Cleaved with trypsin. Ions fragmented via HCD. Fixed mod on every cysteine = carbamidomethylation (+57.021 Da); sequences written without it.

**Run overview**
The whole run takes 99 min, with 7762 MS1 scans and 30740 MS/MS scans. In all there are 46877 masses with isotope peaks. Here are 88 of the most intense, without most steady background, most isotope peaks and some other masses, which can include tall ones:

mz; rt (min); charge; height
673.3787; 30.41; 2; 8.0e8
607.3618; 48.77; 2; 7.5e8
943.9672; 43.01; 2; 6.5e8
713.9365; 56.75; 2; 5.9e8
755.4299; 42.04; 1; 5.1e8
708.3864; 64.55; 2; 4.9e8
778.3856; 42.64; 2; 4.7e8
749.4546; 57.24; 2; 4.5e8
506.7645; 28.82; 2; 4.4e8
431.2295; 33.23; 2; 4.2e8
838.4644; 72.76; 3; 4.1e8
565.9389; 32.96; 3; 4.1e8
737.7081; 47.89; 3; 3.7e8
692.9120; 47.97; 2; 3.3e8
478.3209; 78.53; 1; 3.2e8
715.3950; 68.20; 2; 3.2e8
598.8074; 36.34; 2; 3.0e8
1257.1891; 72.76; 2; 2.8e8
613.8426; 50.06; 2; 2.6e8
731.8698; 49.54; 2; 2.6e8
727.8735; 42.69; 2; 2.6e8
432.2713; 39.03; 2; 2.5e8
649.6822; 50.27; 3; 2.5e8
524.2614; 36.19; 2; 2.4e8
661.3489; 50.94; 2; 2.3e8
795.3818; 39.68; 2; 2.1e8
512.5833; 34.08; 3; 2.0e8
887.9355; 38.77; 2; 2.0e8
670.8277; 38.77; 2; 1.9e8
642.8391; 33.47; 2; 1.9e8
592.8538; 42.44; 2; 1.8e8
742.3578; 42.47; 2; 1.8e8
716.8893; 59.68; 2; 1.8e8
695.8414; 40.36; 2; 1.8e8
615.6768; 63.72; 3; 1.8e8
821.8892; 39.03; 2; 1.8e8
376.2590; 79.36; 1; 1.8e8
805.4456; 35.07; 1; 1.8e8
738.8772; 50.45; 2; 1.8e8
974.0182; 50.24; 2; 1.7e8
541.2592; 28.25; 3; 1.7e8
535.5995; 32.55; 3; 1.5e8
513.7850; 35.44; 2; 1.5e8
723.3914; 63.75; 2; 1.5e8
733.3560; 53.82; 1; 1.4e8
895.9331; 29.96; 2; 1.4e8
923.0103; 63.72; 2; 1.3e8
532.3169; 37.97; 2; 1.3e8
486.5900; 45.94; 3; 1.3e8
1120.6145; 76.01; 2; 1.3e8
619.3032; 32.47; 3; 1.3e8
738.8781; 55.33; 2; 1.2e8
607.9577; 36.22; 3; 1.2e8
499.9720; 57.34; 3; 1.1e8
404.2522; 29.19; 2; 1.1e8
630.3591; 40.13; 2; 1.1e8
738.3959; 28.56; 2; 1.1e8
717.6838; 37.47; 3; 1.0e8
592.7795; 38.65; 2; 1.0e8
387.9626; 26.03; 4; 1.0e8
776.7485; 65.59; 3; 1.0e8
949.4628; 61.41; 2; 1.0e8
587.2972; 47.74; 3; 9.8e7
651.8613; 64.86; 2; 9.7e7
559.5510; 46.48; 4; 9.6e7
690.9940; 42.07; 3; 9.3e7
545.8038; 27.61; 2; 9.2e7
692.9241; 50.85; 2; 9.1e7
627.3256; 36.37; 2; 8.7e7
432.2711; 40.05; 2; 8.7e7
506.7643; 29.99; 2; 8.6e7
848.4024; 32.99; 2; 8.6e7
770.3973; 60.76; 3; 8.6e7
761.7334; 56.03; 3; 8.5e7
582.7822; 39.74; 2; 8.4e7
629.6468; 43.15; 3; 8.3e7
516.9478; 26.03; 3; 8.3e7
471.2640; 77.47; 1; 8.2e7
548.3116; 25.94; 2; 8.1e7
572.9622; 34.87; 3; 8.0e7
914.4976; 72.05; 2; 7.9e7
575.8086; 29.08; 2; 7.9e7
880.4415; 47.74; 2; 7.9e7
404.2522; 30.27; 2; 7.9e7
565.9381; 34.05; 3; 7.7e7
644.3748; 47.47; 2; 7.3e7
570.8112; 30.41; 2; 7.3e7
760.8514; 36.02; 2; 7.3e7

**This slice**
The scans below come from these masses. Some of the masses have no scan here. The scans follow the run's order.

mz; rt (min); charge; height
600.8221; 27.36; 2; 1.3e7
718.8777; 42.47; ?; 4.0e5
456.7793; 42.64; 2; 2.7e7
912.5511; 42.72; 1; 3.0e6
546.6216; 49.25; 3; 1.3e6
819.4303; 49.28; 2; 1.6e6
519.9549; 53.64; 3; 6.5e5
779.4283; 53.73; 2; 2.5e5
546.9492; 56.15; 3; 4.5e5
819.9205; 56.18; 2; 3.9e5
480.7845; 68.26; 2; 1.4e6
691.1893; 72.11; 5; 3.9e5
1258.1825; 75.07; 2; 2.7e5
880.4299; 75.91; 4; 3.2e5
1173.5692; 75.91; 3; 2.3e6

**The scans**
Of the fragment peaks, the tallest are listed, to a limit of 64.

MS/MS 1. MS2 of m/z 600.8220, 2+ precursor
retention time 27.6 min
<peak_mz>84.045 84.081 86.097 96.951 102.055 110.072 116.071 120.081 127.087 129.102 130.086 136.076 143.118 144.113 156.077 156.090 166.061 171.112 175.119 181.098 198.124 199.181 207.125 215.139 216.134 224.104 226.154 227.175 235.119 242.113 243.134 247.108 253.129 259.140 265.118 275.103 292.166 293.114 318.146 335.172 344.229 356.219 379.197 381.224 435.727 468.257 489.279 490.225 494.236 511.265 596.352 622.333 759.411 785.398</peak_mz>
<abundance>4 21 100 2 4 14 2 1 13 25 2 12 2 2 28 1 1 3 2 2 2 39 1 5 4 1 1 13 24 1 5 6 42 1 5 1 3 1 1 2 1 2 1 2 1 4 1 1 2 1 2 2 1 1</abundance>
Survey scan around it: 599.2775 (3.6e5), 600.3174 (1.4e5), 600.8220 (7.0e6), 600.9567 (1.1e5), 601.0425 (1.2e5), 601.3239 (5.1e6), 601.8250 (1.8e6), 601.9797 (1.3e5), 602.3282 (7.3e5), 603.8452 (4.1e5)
Peptide candidates: not identified

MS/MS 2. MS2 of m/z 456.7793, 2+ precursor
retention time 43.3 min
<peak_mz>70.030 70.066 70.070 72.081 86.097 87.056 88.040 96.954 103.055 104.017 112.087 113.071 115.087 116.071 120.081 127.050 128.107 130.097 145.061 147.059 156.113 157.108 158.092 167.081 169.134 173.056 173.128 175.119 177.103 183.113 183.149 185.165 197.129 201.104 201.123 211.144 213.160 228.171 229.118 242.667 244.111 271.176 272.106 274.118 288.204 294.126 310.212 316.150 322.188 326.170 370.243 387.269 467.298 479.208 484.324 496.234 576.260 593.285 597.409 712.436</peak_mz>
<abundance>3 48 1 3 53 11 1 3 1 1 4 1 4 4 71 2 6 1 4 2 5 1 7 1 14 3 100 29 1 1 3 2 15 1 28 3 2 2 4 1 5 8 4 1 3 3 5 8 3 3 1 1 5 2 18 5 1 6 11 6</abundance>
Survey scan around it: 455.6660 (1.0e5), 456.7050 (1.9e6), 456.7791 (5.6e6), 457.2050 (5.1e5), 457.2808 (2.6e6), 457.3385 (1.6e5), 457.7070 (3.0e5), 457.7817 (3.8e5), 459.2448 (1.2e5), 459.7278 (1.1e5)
Peptide candidates:
* SLDLPVLR (0.99)
Fragment ions: [(70.066, "imm. P"), (72.081, "imm. V"), (86.097, "imm. L/I"), (88.040, "imm. D"), (112.087, "imm. R-17"), (157.108, "y_1-18"), (158.092, "y_1-17"), (169.134, "int(PV-28)"), (173.128, "a_2"), (175.119, "y_1"), (183.113, "b_2-18"), (183.149, "int(LP-28)"), (185.165, "int(VL-28)"), (197.129, "int(PV)"), (201.123, "b_2"), (211.144, "int(LP)"), (213.160, "int(VL)"), (229.118, "int(LD)"), (242.667, "y_4^2"), (271.176, "y_2-17"), (288.204, "y_2"), (310.212, "int(LPV)"), (316.150, "b_3"), (326.170, "int(DLP)"), (370.243, "y_3-17"), (387.269, "y_3"), (467.298, "y_4-17"), (484.324, "y_4"), (597.409, "y_5"), (712.436, "y_6")]

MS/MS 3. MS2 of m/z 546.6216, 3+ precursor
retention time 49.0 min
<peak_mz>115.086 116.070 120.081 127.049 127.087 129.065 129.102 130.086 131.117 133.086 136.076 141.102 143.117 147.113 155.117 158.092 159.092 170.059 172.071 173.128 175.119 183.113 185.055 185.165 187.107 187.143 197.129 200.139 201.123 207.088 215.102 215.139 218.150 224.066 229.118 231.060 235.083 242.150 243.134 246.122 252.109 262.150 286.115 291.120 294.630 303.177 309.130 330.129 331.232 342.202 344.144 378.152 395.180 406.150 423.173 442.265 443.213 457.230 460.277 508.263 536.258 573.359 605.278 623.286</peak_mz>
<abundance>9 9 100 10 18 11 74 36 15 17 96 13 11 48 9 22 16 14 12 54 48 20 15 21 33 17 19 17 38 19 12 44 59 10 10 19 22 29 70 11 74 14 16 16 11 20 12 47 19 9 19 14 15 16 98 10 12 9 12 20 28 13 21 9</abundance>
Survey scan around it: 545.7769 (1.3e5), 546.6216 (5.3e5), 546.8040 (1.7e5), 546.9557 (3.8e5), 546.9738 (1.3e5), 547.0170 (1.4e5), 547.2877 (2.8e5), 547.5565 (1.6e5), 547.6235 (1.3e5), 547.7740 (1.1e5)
Peptide candidates:
* HNGNISLDDVIEIAK (0.99)
Fragment ions: [(129.102, "y_1-18"), (130.086, "y_1-17"), (147.113, "y_1"), (200.139, "y_2-18"), (201.123, "y_2-17"), (218.150, "y_2"), (235.083, "b_2-17"), (252.109, "b_2"), (286.115, "int(NGN)"), (291.120, "b_3-18"), (309.130, "b_3"), (330.129, "int(DDV)"), (331.232, "y_3"), (342.202, "int(VIE)"), (344.144, "int(LDD)"), (395.180, "a_4"), (406.150, "b_4-17"), (423.173, "b_4"), (442.265, "y_4-18"), (443.213, "int(LDDV)"), (457.230, "int(DVIE)"), (460.277, "y_4"), (508.263, "a_5"), (536.258, "b_5"), (573.359, "y_5"), (605.278, "b_6-18"), (623.286, "b_6")]

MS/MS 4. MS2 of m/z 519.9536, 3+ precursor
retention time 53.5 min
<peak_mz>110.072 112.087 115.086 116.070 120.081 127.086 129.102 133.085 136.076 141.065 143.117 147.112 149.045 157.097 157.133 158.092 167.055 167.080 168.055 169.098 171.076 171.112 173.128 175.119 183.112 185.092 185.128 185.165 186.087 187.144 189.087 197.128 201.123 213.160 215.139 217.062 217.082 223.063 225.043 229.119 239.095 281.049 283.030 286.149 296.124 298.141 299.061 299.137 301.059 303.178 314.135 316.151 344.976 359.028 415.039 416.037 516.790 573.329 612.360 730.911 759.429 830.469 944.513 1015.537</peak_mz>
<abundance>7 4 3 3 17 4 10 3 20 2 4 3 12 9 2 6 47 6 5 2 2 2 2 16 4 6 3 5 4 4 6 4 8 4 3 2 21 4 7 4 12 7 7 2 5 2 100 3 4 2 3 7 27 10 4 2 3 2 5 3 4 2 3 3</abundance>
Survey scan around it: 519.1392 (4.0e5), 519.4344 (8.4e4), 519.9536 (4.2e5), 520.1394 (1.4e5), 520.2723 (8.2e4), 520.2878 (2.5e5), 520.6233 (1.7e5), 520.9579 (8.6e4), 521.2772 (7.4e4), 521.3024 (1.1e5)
Peptide candidates:
* PSEVLANAFGLRQR (0.99)
Fragment ions: [(112.087, "imm. R-17"), (120.081, "imm. F"), (157.097, "a_2"), (158.092, "y_1-17"), (167.080, "b_2-18"), (175.119, "y_1"), (185.092, "b_2"), (286.149, "y_2-17"), (296.124, "b_3-18"), (303.178, "y_2"), (314.135, "b_3"), (516.790, "y_9^2"), (573.329, "y_10^2"), (612.360, "y_5-17"), (730.911, "y_13^2"), (759.429, "y_6-17"), (830.469, "y_7-17"), (944.513, "y_8-17"), (1015.537, "y_9-17")]

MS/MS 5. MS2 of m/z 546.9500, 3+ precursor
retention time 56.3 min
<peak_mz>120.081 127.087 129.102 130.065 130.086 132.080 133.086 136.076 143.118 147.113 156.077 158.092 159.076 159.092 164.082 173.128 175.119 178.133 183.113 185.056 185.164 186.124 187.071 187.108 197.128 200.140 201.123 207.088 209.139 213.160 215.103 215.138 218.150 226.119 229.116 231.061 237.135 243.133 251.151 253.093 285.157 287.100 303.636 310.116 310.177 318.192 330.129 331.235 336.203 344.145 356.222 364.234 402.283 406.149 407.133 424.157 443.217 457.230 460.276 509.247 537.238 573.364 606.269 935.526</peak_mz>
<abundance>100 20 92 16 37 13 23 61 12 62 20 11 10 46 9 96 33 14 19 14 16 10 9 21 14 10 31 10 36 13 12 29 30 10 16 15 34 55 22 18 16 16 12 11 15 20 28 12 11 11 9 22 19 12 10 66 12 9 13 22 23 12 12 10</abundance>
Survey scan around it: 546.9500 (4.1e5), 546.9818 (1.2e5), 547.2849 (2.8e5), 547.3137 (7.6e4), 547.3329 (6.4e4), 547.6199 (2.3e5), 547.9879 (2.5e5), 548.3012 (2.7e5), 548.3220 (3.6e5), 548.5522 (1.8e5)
Against scan 3, this peptide measures about 0.99 Da heavier. Shared peaks include scan 3's y_1, y_2, y_3, y_4 and y_5. Shifted by that mass: that scan's b_2 to 253.093, b_3 to 310.116, b_4 to 424.157, b_5 to 537.238.
Peptide candidates:
* HN[+0.9840]GNISLDDVIEIAK (0.98)
Fragment ions: [(129.102, "y_1-18"), (130.086, "y_1-17"), (147.113, "y_1"), (200.140, "y_2-18"), (201.123, "y_2-17"), (218.150, "y_2"), (253.093, "b_2"), (285.157, "int(GNI)"), (287.100, "int(N[+0.9840]GN)"), (303.636, "b_6-18^2"), (310.116, "b_3"), (330.129, "int(DDV)"), (331.235, "y_3"), (344.145, "int(LDD)"), (406.149, "b_4-18"), (407.133, "b_4-17"), (424.157, "b_4"), (443.217, "int(LDDV)"), (457.230, "int(DVIE)"), (460.276, "y_4"), (509.247, "a_5"), (537.238, "b_5"), (573.364, "y_5"), (606.269, "b_6-18")]

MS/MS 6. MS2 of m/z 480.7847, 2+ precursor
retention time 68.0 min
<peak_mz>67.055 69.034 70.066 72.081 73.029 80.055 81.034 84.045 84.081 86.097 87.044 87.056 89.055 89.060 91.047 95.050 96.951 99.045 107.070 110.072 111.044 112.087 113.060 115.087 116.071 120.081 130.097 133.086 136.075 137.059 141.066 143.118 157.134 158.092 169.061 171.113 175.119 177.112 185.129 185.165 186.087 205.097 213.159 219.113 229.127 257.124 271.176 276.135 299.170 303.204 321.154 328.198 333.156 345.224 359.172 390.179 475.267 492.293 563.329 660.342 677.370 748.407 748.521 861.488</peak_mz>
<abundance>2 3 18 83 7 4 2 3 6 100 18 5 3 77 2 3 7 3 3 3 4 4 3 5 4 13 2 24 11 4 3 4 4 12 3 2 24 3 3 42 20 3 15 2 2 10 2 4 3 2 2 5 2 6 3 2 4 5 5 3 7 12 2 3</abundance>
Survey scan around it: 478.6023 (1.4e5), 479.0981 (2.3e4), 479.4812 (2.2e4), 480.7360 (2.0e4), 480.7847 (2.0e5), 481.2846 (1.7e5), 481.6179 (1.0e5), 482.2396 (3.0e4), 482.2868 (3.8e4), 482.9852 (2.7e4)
Peptide candidates:
* VLANAFGLR (0.99)
Fragment ions: [(72.081, "imm. V"), (86.097, "imm. L/I"), (87.056, "imm. N"), (112.087, "imm. R-17"), (120.081, "imm. F"), (143.118, "int(GL-28)"), (157.134, "int(LA-28)"), (158.092, "y_1-17"), (171.113, "int(GL)"), (175.119, "y_1"), (185.129, "int(LA)"), (185.165, "a_2"), (186.087, "int(AN)"), (205.097, "int(FG)"), (213.159, "b_2"), (219.113, "int(AF)"), (257.124, "int(ANA)"), (271.176, "y_2-17"), (276.135, "int(AFG)"), (299.170, "int(LAN)"), (328.198, "y_3-17"), (333.156, "int(NAF)"), (345.224, "y_3"), (390.179, "int(NAFG)"), (475.267, "y_4-17"), (492.293, "y_4"), (563.329, "y_5"), (660.342, "y_6-17"), (677.370, "y_6"), (748.407, "y_7"), (861.488, "y_8")]

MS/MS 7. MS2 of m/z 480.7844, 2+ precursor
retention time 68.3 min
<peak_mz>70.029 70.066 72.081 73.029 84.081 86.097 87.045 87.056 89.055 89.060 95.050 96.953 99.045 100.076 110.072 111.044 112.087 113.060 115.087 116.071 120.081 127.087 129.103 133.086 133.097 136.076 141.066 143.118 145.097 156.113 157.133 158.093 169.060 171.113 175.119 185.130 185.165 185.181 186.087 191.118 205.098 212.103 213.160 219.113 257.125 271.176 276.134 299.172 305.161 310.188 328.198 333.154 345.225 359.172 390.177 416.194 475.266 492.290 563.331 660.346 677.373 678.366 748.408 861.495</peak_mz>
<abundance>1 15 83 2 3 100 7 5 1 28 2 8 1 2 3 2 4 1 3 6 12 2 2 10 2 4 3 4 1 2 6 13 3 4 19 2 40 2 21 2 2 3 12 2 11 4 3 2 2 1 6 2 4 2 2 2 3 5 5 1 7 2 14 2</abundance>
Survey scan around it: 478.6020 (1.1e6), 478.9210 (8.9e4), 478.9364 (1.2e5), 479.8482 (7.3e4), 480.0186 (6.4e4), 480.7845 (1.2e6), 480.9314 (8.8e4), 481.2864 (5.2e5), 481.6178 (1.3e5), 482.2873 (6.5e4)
Same precursor as scan 6 and at about the same time. Recurring here: scan 6's b_2, y_1, y_3, y_4, y_5, y_6, y_7 and y_8.
Peptide candidates:
* VLANAFGLR (0.99)
Fragment ions: [(72.081, "imm. V"), (86.097, "imm. L/I"), (87.056, "imm. N"), (112.087, "imm. R-17"), (120.081, "imm. F"), (143.118, "int(GL-28)"), (157.133, "int(LA-28)"), (158.093, "y_1-17"), (171.113, "int(GL)"), (175.119, "y_1"), (185.130, "int(LA)"), (185.165, "a_2"), (186.087, "int(AN)"), (191.118, "int(AF-28)"), (205.098, "int(FG)"), (213.160, "b_2"), (219.113, "int(AF)"), (257.125, "int(ANA)"), (271.176, "y_2-17"), (276.134, "int(AFG)"), (299.172, "int(LAN)"), (328.198, "y_3-17"), (333.154, "int(NAF)"), (345.225, "y_3"), (390.177, "int(NAFG)"), (475.266, "y_4-17"), (492.290, "y_4"), (563.331, "y_5"), (660.346, "y_6-17"), (677.373, "y_6"), (748.408, "y_7"), (861.495, "y_8")]

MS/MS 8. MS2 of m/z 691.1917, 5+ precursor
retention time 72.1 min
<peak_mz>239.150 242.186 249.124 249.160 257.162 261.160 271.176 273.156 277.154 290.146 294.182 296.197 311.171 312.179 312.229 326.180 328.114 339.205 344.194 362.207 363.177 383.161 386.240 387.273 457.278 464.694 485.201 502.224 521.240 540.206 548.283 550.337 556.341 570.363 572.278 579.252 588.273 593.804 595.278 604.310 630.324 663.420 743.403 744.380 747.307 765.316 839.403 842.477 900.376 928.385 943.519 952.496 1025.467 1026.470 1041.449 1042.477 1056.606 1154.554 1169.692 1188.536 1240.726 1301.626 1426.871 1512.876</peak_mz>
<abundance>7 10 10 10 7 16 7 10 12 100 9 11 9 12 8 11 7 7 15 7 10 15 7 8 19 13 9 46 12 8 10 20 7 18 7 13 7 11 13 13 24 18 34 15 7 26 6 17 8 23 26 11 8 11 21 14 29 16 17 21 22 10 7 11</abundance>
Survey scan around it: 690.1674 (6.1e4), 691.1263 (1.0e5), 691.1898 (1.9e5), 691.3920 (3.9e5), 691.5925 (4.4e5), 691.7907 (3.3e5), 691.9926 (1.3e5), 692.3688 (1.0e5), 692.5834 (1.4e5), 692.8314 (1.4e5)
Peptide candidates:
* TIFLPQHTDADYILVVLSGKAILTVLKPDDR (0.90)
Fragment ions: [(257.162, "int(GKA)"), (273.156, "int(SGK)"), (290.146, "y_2"), (312.229, "int(LVV)"), (328.114, "int(PDD)"), (339.205, "int(LPQ)"), (344.194, "b_3-18"), (362.207, "b_3"), (363.177, "int(PQH)"), (386.240, "int(LSGK)"), (457.278, "b_4-18"), (485.201, "y_4-17"), (502.224, "y_4"), (579.252, "int(PQHTD)"), (630.324, "y_5"), (743.403, "y_6"), (842.477, "y_7"), (943.519, "y_8"), (1056.606, "y_9"), (1169.692, "y_10"), (1240.726, "y_11"), (1512.876, "y_14")]

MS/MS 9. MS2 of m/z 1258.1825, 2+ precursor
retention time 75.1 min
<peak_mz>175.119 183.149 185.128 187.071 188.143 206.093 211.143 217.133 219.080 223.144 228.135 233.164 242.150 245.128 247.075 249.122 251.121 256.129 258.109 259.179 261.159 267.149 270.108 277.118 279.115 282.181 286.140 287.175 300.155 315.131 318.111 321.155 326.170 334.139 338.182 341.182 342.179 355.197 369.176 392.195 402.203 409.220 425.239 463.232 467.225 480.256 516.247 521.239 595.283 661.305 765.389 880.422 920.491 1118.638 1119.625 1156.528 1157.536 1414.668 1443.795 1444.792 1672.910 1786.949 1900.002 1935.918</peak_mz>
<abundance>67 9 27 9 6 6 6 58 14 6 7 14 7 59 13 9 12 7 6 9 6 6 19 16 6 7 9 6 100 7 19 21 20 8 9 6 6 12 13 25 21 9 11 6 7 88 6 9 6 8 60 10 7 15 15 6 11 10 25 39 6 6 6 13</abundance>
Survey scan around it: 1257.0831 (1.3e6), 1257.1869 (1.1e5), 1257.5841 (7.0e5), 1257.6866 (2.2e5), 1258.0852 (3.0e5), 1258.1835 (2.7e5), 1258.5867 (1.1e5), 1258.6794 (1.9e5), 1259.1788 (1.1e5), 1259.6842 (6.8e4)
Peptide candidates:
* LAGTSSVINDLPLDVVAATFNLER (0.90)
Fragment ions: [(175.119, "y_1"), (185.128, "b_2"), (242.150, "b_3"), (1119.625, "y_10"), (1444.792, "y_13"), (1672.910, "y_15"), (1786.949, "y_16"), (1900.002, "y_17")]

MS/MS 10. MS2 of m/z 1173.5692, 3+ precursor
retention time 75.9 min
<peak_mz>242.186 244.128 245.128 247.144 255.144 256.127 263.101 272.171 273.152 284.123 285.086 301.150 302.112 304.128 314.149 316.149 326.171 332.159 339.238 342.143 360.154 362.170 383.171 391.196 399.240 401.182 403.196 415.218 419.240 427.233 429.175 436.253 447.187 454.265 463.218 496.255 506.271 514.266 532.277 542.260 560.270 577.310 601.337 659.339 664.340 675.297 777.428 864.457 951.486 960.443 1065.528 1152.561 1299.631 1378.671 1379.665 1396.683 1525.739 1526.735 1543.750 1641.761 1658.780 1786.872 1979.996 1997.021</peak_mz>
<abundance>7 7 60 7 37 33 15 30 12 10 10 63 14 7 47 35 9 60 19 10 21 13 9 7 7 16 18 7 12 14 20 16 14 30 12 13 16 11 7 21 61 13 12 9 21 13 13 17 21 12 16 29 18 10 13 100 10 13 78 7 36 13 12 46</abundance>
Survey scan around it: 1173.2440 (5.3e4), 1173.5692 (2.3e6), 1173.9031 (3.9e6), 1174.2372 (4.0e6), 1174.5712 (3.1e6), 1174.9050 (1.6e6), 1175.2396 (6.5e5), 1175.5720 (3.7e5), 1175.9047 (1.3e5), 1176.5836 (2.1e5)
Peptide candidates:
* SNVFDPFSLDVWDPLKDFPFSNSSLSASFPR (0.99)
Fragment ions: [(242.186, "int(LK)"), (244.128, "int(KD)"), (245.128, "y_4-17^2"), (247.144, "int(VF)"), (255.144, "y_2-17"), (263.101, "int(FD)"), (272.171, "y_2"), (273.152, "a_3"), (284.123, "b_3-17"), (301.150, "b_3"), (302.112, "int(WD)"), (314.149, "int(PFS-18)"), (316.149, "int(SLD)"), (326.171, "int(DPL)"), (332.159, "int(PFS)"), (339.238, "int(PLK)"), (360.154, "int(FDP)"), (362.170, "int(VFD)"), (391.196, "int(KDF)"), (401.182, "int(DVW)"), (403.196, "int(ASFP)"), (415.218, "int(SLDV)"), (419.240, "y_3"), (447.187, "int(DPFS)"), (454.265, "int(DPLK)"), (463.218, "int(FSLD)"), (506.271, "y_4"), (514.266, "int(LDVW)"), (560.270, "int(PFSLD)"), (577.310, "y_5"), (601.337, "int(PLKDF)"), (659.339, "int(PFSLDV)"), (664.340, "y_6"), (777.428, "y_7"), (864.457, "y_8"), (951.486, "y_9"), (1065.528, "y_10"), (1152.561, "y_11"), (1299.631, "y_12"), (1378.671, "y_13-18"), (1379.665, "y_13-17"), (1396.683, "y_13"), (1525.739, "y_14-18"), (1526.735, "y_14-17"), (1543.750, "y_14"), (1641.761, "y_15-17"), (1658.780, "y_15"), (1786.872, "y_16"), (1979.996, "y_18-17"), (1997.021, "y_18")]

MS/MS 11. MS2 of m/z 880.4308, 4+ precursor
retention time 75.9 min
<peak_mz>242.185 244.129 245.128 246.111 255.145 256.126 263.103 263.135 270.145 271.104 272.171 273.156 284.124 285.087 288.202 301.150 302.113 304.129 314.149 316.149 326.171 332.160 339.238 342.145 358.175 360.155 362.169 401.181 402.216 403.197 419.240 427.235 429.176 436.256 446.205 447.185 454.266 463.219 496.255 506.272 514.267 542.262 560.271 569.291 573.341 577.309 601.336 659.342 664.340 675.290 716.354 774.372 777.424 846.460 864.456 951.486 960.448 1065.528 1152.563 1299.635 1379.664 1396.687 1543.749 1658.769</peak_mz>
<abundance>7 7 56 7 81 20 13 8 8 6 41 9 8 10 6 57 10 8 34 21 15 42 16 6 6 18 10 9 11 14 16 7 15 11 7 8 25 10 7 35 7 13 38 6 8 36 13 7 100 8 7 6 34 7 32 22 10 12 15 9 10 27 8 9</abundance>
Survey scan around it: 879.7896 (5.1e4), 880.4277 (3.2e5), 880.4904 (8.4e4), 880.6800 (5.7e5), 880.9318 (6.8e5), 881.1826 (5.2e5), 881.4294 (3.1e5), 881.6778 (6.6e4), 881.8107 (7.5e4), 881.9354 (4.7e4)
Same neutral mass as scan 10, in a different charge state and at about the same time. Shared peaks include scan 10's y_8, y_9, y_10, y_11, y_12, y_13, y_14 and y_15.
Peptide candidates:
* SNVFDPFSLDVWDPLKDFPFSNSSLSASFPR (0.99)
Fragment ions: [(242.185, "int(LK)"), (244.129, "int(KD)"), (245.128, "y_4-17^2"), (255.145, "y_2-17"), (263.103, "int(FD)"), (272.171, "y_2"), (273.156, "a_3"), (284.124, "b_3-17"), (301.150, "b_3"), (302.113, "int(WD)"), (314.149, "int(PFS-18)"), (316.149, "int(SLD)"), (326.171, "int(DPL)"), (332.160, "int(PFS)"), (339.238, "int(PLK)"), (360.155, "int(FDP)"), (362.169, "int(VFD)"), (401.181, "int(DVW)"), (402.216, "y_3-17"), (403.197, "int(ASFP)"), (419.240, "y_3"), (446.205, "int(PFSN)"), (447.185, "int(DPFS)"), (454.266, "int(DPLK)"), (463.219, "int(FSLD)"), (506.272, "y_4"), (514.267, "int(LDVW)"), (560.271, "int(PFSLD)"), (577.309, "y_5"), (601.336, "int(PLKDF)"), (659.342, "int(PFSLDV)"), (664.340, "y_6"), (777.424, "y_7"), (864.456, "y_8"), (951.486, "y_9"), (1065.528, "y_10"), (1152.563, "y_11"), (1299.635, "y_12"), (1379.664, "y_13-17"), (1396.687, "y_13"), (1543.749, "y_14"), (1658.769, "y_15")]

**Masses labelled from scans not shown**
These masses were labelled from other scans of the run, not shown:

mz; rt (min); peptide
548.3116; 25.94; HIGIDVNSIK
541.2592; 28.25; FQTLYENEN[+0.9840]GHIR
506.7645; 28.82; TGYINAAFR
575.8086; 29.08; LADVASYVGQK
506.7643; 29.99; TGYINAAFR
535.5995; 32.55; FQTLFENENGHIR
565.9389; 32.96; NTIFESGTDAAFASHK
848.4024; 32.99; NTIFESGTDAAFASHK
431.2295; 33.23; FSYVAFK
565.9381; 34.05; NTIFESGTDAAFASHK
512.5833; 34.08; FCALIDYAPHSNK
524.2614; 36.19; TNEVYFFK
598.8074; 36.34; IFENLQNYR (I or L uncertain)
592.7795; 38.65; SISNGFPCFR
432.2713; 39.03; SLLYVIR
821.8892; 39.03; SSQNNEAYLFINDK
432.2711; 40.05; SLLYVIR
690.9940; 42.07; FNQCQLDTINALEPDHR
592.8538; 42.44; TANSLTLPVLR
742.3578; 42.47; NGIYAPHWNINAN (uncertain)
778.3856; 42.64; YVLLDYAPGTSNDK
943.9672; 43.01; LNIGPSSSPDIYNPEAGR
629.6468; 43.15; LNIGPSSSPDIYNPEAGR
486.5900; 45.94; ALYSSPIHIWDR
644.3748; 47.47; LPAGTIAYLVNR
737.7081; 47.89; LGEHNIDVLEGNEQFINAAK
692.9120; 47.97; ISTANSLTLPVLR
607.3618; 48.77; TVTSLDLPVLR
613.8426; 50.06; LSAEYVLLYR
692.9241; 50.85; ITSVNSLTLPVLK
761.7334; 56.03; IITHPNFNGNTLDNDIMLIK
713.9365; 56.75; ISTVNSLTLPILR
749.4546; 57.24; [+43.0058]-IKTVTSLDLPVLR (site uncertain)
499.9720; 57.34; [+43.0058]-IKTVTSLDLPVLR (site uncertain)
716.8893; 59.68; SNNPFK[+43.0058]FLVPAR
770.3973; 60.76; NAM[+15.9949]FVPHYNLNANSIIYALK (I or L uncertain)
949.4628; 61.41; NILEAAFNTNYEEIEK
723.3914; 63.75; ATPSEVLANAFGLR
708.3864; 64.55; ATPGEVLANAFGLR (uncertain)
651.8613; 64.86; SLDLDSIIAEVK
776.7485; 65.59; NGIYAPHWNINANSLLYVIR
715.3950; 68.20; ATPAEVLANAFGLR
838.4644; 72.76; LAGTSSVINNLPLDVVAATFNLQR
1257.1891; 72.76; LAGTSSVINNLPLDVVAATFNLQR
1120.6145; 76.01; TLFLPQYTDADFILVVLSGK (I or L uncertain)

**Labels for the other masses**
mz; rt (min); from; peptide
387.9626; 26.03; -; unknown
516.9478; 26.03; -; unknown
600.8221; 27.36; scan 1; unknown
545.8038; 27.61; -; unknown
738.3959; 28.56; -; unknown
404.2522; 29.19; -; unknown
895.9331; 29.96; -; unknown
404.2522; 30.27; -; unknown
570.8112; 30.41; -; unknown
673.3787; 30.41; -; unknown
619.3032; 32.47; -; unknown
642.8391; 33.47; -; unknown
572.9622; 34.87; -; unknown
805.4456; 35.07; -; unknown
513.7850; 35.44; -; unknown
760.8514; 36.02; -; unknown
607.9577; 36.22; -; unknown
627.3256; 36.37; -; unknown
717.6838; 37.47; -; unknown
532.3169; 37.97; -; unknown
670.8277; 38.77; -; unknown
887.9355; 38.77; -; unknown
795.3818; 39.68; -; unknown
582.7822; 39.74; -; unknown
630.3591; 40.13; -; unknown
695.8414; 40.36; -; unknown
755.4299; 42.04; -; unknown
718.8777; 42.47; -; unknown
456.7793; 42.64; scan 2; SLDLPVLR
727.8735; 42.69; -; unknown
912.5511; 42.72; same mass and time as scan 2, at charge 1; SLDLPVLR
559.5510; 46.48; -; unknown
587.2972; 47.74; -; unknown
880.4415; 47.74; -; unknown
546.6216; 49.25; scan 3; HNGNISLDDVIEIAK
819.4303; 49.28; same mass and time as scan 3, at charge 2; HNGNISLDDVIEIAK
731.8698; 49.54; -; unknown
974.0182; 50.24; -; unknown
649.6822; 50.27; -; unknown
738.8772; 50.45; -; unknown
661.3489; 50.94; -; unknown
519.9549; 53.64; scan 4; PSEVLANAFGLRQR
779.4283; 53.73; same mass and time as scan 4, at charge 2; PSEVLANAFGLRQR
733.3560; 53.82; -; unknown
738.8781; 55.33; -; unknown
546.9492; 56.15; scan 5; HN[+0.9840]GNISLDDVIEIAK
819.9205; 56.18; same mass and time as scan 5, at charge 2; HN[+0.9840]GNISLDDVIEIAK
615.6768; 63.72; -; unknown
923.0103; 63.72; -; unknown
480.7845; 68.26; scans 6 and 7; VLANAFGLR
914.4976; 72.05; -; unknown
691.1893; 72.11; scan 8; TIFLPQHTDADYILVVLSGKAILTVLKPDDR
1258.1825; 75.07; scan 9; LAGTSSVINDLPLDVVAATFNLER
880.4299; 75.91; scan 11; SNVFDPFSLDVWDPLKDFPFSNSSLSASFPR
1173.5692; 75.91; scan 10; SNVFDPFSLDVWDPLKDFPFSNSSLSASFPR
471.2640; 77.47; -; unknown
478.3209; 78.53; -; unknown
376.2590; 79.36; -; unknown